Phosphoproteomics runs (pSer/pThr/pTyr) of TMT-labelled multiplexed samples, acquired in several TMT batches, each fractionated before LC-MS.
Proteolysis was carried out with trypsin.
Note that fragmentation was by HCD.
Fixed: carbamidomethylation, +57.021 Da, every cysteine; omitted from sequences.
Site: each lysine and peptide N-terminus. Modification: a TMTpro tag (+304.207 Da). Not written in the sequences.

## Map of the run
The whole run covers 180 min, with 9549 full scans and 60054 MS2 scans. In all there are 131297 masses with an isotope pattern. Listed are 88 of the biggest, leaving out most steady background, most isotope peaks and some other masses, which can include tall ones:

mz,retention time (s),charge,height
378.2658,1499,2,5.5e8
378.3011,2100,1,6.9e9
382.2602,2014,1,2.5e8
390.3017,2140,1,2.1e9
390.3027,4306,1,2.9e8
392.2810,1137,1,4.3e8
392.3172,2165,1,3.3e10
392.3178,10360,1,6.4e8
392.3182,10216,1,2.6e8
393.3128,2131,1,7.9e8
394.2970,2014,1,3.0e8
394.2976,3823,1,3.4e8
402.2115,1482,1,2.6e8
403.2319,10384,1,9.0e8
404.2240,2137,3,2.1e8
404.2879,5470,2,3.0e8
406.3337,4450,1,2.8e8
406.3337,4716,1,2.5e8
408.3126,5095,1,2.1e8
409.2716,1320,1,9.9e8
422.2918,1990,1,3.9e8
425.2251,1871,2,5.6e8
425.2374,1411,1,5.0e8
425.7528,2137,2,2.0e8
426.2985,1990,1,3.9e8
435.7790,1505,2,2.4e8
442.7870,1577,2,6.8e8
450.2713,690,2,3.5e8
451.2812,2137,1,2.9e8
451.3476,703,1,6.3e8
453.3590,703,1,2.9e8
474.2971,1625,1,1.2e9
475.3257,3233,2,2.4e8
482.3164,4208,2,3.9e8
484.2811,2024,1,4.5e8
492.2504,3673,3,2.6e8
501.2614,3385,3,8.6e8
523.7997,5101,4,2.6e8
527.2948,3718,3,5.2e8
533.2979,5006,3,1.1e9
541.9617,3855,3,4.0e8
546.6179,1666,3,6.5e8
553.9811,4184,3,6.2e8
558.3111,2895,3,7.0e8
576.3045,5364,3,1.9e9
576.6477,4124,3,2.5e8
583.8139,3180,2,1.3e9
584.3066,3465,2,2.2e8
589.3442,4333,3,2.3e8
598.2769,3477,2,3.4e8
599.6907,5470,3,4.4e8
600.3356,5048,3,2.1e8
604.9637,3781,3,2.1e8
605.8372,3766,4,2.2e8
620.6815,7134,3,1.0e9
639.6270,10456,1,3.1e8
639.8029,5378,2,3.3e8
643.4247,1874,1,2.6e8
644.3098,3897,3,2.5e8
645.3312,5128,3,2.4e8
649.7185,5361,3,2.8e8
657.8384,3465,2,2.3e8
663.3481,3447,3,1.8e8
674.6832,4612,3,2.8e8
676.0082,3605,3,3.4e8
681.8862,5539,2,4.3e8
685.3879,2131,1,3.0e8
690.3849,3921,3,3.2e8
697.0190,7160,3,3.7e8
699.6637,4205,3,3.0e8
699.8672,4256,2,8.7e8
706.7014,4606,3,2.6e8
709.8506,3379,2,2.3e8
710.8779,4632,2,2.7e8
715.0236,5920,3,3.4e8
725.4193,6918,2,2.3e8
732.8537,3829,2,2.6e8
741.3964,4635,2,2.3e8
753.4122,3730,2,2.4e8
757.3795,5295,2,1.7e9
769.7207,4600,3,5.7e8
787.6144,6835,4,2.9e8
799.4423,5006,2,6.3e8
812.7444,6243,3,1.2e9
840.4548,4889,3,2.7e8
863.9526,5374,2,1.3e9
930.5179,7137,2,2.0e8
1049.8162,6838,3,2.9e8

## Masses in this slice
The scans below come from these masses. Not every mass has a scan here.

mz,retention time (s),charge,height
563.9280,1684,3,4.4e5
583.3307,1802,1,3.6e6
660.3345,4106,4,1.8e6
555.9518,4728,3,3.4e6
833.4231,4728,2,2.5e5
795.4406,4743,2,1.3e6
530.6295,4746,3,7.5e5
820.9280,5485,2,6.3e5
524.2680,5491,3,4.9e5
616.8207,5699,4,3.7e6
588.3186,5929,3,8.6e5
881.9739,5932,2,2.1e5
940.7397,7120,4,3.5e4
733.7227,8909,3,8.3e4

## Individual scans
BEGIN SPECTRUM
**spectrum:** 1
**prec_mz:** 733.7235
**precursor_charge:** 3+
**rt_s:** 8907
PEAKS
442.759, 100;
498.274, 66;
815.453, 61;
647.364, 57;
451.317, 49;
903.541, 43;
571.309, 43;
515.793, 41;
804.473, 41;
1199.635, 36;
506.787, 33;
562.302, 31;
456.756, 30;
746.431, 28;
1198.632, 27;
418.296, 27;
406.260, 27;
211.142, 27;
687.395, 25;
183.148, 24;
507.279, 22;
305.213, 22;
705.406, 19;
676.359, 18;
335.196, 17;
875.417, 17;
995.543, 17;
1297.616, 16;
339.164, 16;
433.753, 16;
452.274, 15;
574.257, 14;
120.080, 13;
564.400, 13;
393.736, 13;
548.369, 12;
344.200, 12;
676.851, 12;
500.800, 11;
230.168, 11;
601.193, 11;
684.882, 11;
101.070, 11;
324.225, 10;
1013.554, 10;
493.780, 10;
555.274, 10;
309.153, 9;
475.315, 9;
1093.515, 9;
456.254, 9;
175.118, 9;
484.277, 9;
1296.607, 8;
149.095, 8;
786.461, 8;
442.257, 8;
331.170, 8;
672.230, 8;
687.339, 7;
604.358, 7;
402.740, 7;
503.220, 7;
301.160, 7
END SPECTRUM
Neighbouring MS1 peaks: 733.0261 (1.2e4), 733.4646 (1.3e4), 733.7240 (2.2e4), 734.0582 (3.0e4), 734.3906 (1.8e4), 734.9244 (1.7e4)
Peak labels: 175.118 = y1 +R, 601.193 = y5, 672.230 = y6 +A, 1296.607 = y12, 406.260 = b1 +T, 604.358 = b3 +PT, 705.406 = b4 +T, 804.473 = b5 +V, 903.541 = b6 +V, 331.170 = y3-H3PO4, 503.220 = y5-H3PO4, 574.257 = y6-H3PO4, 687.339 = y7-H3PO4, 875.417 = y9-H3PO4, 1198.632 = y12-H3PO4, 687.395 = b4-H2O, 786.461 = b5-H2O, 475.315 = a2, 324.225 = int(PLI), 305.213 = intact tag, 1199.635 = y12-H3PO4 13C
Candidate peptides: {"TPTTVVPLISTIAGDS[+79.9663]SR": 0.55, "TPTTVVPLISTIAGDSS[+79.9663]R": 0.40}
The peaks do not settle the modification site.

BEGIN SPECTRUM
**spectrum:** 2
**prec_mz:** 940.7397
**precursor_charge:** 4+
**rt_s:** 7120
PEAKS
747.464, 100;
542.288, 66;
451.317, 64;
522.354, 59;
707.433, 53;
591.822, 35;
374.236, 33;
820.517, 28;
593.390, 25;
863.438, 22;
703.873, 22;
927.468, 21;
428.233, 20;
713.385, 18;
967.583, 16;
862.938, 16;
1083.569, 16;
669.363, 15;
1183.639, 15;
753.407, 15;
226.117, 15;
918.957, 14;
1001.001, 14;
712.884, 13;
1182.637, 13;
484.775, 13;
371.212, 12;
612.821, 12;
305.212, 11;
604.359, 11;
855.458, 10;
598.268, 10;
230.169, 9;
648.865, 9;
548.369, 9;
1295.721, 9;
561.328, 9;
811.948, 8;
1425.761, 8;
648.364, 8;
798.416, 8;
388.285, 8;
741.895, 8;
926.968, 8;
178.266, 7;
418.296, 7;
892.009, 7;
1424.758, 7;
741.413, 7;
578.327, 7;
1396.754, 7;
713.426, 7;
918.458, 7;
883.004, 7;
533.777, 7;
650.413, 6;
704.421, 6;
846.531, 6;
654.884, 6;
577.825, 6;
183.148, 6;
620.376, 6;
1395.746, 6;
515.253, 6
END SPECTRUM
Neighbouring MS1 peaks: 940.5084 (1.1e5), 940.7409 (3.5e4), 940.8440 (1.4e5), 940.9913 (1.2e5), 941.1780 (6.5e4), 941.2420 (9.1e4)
Peak labels: 451.317 = y1 +K, 522.354 = y2 +A, 650.413 = y3 +Q, 747.464 = y4 +P, 374.236 = y4^2, 846.531 = y5 +V, 612.821 = b8^2, 669.363 = b9^2 +I, 1424.758 = b10 +S, 712.884 = b10^2, 811.948 = b12^2 +VV, 620.376 = b9-H3PO4^2, 703.873 = b10-H2O^2, 713.426 = b11-H3PO4^2, 753.407 = b11-H2O^2, 1396.754 = a10, 598.268 = int(PLEEE), 305.212 = intact tag, 713.385 = b10^2 13C, 1425.761 = b10 13C
Candidate peptides: {"RLS[+79.9663]VQGQAISVVGSQSTM[+15.9949]SPLEEEVPQAK": 0.60, "another sequence or form": 0.40}

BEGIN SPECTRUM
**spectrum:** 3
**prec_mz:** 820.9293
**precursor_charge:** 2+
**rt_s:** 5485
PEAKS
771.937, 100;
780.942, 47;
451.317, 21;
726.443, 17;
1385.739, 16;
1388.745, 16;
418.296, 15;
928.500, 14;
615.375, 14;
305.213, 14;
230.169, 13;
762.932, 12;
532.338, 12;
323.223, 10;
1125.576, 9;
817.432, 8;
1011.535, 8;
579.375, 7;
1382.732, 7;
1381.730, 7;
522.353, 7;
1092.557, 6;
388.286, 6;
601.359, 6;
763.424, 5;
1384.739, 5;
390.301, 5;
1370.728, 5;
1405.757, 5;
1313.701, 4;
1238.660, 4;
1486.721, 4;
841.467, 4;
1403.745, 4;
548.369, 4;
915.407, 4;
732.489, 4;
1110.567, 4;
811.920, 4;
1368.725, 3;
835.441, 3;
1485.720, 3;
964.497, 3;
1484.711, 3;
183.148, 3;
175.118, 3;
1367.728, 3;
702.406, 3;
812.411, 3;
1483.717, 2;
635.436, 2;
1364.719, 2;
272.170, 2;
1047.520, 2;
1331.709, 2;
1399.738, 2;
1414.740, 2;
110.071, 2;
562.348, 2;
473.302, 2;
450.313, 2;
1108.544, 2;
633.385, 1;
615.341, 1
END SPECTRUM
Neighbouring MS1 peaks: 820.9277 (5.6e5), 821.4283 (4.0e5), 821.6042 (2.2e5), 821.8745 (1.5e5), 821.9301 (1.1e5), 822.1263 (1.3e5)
Peak labels: 451.317 = y1 +K, 579.375 = y2 +Q, 726.443 = y3 +F, 841.467 = y4 +D, 928.500 = y5 +S, 418.296 = b1 +L, 532.338 = b2 +N, 915.407 = b5 +T[+79.9663]SD, 562.348 = y2-NH3, 1011.535 = y6-H3PO4, 1125.576 = y7-H3PO4, 615.375 = b3-H3PO4, 702.406 = b4-H3PO4, 817.432 = b5-H3PO4, 964.497 = b6-H3PO4, 1092.557 = b7-H3PO4, 390.301 = a1, 771.937 = precursor-H3PO4^2, 811.920 = precursor-H2O^2, 812.411 = precursor-NH3^2, 305.213 = intact tag
Candidate peptides: {"LNT[+79.9663]SDFQK": 0.70, "LNTS[+79.9663]DFQK": 0.25}
The peaks do not settle the modification site.

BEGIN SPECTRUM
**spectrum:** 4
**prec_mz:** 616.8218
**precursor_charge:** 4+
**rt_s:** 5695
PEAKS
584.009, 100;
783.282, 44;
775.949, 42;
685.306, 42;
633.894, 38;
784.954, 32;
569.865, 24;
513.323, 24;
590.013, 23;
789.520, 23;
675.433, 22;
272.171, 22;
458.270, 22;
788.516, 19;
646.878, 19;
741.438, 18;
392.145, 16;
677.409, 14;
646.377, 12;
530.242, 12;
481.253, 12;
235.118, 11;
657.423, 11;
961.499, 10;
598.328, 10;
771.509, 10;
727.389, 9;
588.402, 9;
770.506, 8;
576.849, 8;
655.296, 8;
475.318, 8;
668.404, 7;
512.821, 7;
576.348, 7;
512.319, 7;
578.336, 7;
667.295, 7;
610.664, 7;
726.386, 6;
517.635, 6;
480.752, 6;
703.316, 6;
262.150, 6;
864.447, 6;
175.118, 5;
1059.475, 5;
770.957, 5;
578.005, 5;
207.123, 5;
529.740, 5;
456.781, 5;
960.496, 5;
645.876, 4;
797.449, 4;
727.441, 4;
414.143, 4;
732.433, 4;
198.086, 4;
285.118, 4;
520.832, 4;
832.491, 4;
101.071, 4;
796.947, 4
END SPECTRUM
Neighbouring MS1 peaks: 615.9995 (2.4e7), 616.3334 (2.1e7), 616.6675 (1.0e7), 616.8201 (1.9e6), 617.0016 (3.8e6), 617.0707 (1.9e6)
Peak labels: 175.118 = y1 +R, 272.171 = y2 +P, 783.282 = y6, 392.145 = y6^2, 456.781 = b6^2, 513.323 = b7^2 +I, 569.865 = b8^2 +L, 633.894 = b9^2 +Q, 677.409 = b10^2 +S, 741.438 = b11^2 +Q, 784.954 = b12^2 +S, 685.306 = y6-H3PO4, 668.404 = b10-H2O^2, 732.433 = b11-H2O^2, 775.949 = b12-H2O^2, 832.491 = b13-H2O^2, 101.071 = imm Q
Candidate peptides: {"GSRPPLILQSQSLPCSS[+79.9663]PR": 0.70, "GSRPPLILQSQSLPCS[+79.9663]SPR": 0.25}
The peaks do not settle the modification site.

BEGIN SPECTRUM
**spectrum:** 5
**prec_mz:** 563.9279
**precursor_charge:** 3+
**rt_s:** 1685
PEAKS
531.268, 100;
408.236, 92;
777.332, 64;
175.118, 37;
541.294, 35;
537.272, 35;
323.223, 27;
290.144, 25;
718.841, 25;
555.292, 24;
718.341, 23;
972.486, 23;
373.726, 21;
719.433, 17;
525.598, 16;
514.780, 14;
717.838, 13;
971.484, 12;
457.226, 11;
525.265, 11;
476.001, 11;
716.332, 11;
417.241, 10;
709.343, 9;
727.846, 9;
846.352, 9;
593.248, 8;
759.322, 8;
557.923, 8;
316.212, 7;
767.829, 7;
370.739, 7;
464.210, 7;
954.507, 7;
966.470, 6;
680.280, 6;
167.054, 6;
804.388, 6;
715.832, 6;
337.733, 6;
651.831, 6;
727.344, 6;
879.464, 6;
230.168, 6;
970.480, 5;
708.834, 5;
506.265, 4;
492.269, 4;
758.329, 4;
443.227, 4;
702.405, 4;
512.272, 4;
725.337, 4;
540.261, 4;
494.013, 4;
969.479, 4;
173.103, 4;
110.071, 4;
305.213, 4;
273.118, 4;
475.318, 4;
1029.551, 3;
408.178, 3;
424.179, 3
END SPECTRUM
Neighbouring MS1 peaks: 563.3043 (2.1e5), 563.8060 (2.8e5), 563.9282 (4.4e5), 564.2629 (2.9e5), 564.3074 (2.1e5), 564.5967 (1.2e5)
Peak labels: 175.118 = y1 +R, 290.144 = y2 +D, 593.248 = y5 +SSE, 680.280 = y6 +S, 777.332 = y7 +P, 475.318 = b2 +GL, 316.212 = b3^2 +R, 373.726 = b4^2 +D, 457.226 = b5^2 +S[+79.9663], 758.329 = b11^2, 273.118 = y2-NH3, 759.322 = y7-H2O, 846.352 = y8-H3PO4, 408.236 = b5-H3PO4^2, 540.261 = b7-H2O^2, 651.831 = b10-H3PO4^2, 709.343 = b11-H3PO4^2, 531.268 = precursor-H3PO4^3, 557.923 = precursor-H2O^3, 305.213 = intact tag
Candidate peptides: {"GLRDS[+79.9663]PSSSEDR": 0.99}

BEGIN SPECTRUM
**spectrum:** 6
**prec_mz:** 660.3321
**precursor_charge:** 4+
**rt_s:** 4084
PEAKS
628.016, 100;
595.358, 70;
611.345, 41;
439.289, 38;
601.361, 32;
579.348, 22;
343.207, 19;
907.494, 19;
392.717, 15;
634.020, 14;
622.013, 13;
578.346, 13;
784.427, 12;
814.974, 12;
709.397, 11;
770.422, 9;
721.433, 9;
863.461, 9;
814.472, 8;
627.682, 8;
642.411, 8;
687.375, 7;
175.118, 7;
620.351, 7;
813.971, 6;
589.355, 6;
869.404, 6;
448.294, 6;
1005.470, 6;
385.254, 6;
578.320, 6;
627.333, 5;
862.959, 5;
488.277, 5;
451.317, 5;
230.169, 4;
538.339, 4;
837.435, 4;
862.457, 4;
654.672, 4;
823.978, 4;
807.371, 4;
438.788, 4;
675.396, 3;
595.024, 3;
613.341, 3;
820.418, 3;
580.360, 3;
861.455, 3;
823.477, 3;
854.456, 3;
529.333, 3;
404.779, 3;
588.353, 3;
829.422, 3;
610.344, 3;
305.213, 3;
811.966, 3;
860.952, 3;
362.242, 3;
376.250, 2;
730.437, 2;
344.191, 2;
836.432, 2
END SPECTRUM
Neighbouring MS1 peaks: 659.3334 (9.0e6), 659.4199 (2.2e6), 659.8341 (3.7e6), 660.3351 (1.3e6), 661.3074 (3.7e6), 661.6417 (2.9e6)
Peak labels: 175.118 = y1 +R, 687.375 = y7, 344.191 = y7^2, 784.427 = y8 +P, 392.717 = y8^2, 675.396 = b4-H3PO4, 829.422 = b14-H3PO4^2, 869.404 = b14-H2O^2, 305.213 = intact tag
Candidate peptides: {"TLSS[+79.9663]PSNRPSGEASVPPTSAVGR": 0.30, "TLS[+79.9663]SPSNRPSGEASVPPTSAVGR": 0.10, "TLSSPSNRPSGEAS[+79.9663]VPPTSAVGR": 0.05, "another sequence or form": 0.55}
The peaks do not settle the modification site.

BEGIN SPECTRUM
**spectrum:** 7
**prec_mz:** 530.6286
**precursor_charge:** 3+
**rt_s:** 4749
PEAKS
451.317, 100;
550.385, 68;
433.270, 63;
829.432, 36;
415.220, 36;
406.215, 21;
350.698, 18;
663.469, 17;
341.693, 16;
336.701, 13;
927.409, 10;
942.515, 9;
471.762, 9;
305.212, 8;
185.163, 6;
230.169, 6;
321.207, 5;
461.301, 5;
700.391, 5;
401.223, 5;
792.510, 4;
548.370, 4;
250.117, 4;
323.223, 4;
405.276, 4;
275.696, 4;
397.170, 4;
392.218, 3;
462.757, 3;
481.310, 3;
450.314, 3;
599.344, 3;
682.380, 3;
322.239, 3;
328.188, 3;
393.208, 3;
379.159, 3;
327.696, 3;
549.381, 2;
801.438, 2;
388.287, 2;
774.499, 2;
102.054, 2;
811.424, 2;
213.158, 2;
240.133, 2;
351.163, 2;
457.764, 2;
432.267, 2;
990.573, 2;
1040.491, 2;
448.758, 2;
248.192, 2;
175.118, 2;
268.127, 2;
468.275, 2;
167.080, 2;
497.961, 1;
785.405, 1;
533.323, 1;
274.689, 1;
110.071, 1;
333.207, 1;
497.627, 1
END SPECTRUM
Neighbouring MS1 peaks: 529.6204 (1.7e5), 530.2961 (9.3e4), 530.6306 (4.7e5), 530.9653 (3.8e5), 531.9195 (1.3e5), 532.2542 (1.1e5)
Peak labels: 451.317 = y1 +K, 550.385 = y2 +V, 275.696 = y2^2, 663.469 = y3 +L, 792.510 = y4 +E, 433.270 = b1 +Q, 927.409 = b5, 1040.491 = b6 +L, 774.499 = y4-H2O, 599.344 = b3-H3PO4, 700.391 = b4-H3PO4, 829.432 = b5-H3PO4, 942.515 = b6-H3PO4, 405.276 = a1, 185.163 = int(LV-CO), 213.158 = int(LV), 102.054 = imm E, 305.212 = intact tag
Candidate peptides: {"QPS[+79.9663]TELVK": 0.85, "QPST[+79.9663]ELVK": 0.10}
The peaks do not settle the modification site.

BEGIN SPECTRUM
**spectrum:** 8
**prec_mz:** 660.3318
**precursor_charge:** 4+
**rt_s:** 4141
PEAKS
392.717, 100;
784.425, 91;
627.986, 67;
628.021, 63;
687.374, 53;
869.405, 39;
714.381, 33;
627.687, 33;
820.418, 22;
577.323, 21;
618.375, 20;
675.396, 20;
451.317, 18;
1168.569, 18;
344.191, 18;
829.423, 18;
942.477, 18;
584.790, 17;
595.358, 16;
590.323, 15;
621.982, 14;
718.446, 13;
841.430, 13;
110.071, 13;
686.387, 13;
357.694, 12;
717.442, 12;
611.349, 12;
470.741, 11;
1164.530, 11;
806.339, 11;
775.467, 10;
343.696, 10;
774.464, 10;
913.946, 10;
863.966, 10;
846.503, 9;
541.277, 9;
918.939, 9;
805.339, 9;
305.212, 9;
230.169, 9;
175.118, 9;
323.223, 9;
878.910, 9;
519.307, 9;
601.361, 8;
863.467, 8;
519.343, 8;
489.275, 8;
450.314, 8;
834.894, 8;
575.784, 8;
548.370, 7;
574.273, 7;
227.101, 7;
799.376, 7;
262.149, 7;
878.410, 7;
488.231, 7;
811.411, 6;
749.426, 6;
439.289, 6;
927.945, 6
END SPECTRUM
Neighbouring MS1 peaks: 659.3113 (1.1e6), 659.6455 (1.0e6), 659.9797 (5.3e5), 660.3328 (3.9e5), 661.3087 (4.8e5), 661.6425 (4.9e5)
Peak labels: 175.118 = y1 +R, 489.275 = y5, 590.323 = y6 +T, 687.374 = y7 +P, 344.191 = y7^2, 784.425 = y8 +P, 392.717 = y8^2, 841.430 = y17^2, 519.343 = b2 +TL, 799.376 = b12^2, 834.894 = b13^2 +A, 878.410 = b14^2 +S, 927.945 = b15^2 +V, 675.396 = b4-H3PO4, 829.423 = b14-H3PO4^2, 869.405 = b14-H2O^2, 918.939 = b15-H2O^2, 305.212 = intact tag, 878.910 = b14^2 13C
Candidate peptides: {"TLSS[+79.9663]PSNRPSGEASVPPTSAVGR": 0.55, "TLS[+79.9663]SPSNRPSGEASVPPTSAVGR": 0.35, "TLSSPS[+79.9663]NRPSGEASVPPTSAVGR": 0.10}
The peaks do not settle the modification site.

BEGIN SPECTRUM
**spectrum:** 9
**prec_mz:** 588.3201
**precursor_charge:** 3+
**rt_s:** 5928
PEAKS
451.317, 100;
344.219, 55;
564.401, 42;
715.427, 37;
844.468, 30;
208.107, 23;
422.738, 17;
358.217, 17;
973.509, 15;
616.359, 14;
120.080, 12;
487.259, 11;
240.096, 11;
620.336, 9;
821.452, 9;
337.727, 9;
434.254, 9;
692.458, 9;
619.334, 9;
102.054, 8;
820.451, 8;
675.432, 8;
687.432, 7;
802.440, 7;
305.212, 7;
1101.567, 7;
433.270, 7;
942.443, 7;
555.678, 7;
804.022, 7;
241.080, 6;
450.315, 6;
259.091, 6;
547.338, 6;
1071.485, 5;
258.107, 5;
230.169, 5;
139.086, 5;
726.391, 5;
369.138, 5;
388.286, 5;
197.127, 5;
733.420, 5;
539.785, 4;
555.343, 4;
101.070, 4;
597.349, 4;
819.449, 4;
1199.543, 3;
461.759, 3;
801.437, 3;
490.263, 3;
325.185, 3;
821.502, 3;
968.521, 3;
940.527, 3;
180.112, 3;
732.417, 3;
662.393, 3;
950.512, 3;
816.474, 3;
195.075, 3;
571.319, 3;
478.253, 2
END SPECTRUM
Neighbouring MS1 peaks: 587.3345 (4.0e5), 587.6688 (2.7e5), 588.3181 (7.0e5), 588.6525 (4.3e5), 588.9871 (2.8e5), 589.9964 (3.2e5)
Peak labels: 451.317 = y1 +K, 564.401 = y2 +I, 692.458 = y3 +Q, 821.502 = y4 +E, 434.254 = b1 +E, 547.338 = b2 +L, 942.443 = b5 +S[+79.9663]VE, 1071.485 = b6 +E, 1199.543 = b7 +Q, 675.432 = y3-NH3, 616.359 = b3-H3PO4, 715.427 = b4-H3PO4, 844.468 = b5-H3PO4, 973.509 = b6-H3PO4, 1101.567 = b7-H3PO4, 240.096 = int(EQ-H2O), 241.080 = int(EE-H2O), 258.107 = int(EQ), 259.091 = int(EE), 101.070 = imm Q, 102.054 = imm E, 305.212 = intact tag
Candidate peptides: {"ELS[+79.9663]VEEQIK": 0.99}

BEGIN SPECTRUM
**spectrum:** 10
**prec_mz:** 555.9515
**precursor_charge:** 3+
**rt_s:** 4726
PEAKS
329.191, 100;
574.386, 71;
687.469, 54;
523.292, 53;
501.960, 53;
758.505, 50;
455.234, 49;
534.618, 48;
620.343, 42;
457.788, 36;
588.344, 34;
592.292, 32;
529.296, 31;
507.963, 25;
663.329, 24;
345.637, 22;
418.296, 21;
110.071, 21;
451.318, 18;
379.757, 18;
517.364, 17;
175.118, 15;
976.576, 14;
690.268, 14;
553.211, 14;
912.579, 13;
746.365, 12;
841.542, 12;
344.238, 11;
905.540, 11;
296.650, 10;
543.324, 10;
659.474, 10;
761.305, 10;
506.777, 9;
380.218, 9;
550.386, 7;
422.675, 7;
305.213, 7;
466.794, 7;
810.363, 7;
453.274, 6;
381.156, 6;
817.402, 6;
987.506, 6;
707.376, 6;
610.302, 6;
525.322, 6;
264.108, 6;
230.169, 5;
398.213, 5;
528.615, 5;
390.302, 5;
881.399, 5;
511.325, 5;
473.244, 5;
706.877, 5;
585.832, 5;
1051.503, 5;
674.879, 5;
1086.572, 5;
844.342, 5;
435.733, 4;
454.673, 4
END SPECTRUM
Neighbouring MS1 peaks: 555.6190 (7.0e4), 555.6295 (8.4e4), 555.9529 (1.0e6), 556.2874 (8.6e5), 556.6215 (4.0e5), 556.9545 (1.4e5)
Peak labels: 175.118 = y1 +R, 329.191 = y3 +PG, 553.211 = y5 +GS[+79.9663], 690.268 = y6 +H, 345.637 = y6^2, 761.305 = y7 +A, 381.156 = y7^2, 454.673 = y8^2 +M[+15.9949], 418.296 = b1 +L, 517.364 = b2 +V, 574.386 = b3 +G, 687.469 = b4 +L, 758.505 = b5 +A, 905.540 = b6 +M[+15.9949], 976.576 = b7 +A, 585.832 = b9^2 +HG, 746.365 = b12^2 +S[+79.9663]PG, 398.213 = y4-H3PO4, 455.234 = y5-H3PO4, 592.292 = y6-H3PO4, 296.650 = y6-H3PO4^2, 663.329 = y7-H3PO4, 810.363 = y8-H3PO4, 844.342 = y8-CH4SO, 422.675 = y8-CH4SO^2, 881.399 = y9-H3PO4, 1051.503 = y11-H3PO4, 841.542 = b6-CH4SO, 912.579 = b7-CH4SO, 620.343 = b10-H3PO4^2, 390.302 = a1, 659.474 = a4, 523.292 = precursor-H3PO4^3, 534.618 = precursor-CH4SO^3, 110.071 = imm H, 305.213 = intact tag
Candidate peptides: {"LVGLAM[+15.9949]AHGS[+79.9663]PGR": 0.99}

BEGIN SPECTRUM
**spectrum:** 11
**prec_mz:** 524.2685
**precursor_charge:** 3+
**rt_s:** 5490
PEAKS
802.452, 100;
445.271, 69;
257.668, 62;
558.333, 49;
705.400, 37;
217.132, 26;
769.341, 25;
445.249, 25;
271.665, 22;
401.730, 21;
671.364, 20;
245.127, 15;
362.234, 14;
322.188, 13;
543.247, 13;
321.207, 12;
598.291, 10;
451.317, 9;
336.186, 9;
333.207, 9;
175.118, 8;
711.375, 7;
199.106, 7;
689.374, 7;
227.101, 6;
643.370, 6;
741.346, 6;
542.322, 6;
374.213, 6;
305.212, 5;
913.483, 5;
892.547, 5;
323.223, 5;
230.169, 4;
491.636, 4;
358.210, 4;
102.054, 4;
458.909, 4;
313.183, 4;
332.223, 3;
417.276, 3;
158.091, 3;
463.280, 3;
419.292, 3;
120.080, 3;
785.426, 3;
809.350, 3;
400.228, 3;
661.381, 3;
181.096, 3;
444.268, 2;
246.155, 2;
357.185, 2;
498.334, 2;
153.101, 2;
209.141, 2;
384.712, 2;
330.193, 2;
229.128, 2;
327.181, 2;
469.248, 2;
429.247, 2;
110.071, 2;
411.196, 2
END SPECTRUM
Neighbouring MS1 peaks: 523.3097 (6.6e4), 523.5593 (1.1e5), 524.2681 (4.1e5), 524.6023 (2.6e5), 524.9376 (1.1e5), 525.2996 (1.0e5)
Peak labels: 175.118 = y1 +R, 246.155 = y2 +A, 374.213 = y3 +Q, 445.249 = y4 +A, 558.333 = y5 +L, 705.400 = y6 +F, 802.452 = y7 +P, 401.730 = y7^2, 362.234 = b1 +G, 543.247 = b2 +T[+79.9663], 769.341 = b4 +PE, 158.091 = y1-NH3, 229.128 = y2-NH3, 357.185 = y3-NH3, 785.426 = y7-NH3, 913.483 = y8-H2O, 445.271 = b2-H3PO4, 542.322 = b3-H3PO4, 671.364 = b4-H3PO4, 741.346 = a4, 199.106 = int(PE-CO), 217.132 = int(PF-CO), 227.101 = int(PE), 245.127 = int(PF), 313.183 = int(LAQ), 358.210 = int(PFL), 429.247 = int(PFLA), 102.054 = imm E, 120.080 = imm F, 305.212 = intact tag
Candidate peptides: {"GT[+79.9663]PEPFLAQAR": 0.99}

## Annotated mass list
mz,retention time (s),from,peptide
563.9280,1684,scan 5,GLRDS[+79.9663]PSSSEDR
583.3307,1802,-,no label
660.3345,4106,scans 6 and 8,TLSS[+79.9663]PSNRPSGEASVPPTSAVGR (site uncertain)
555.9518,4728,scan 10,LVGLAM[+15.9949]AHGS[+79.9663]PGR
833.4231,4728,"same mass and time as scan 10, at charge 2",LVGLAM[+15.9949]AHGS[+79.9663]PGR
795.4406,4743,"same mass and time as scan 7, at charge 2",QPS[+79.9663]TELVK (site uncertain)
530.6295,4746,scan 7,QPS[+79.9663]TELVK (site uncertain)
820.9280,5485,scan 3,LNT[+79.9663]SDFQK (site uncertain)
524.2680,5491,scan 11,GT[+79.9663]PEPFLAQAR
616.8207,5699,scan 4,GSRPPLILQSQSLPCSS[+79.9663]PR (site uncertain)
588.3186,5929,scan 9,ELS[+79.9663]VEEQIK
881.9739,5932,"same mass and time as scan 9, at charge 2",ELS[+79.9663]VEEQIK
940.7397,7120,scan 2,RLS[+79.9663]VQGQAISVVGSQSTM[+15.9949]SPLEEEVPQAK (uncertain)
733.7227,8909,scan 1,TPTTVVPLISTIAGDS[+79.9663]SR (site uncertain)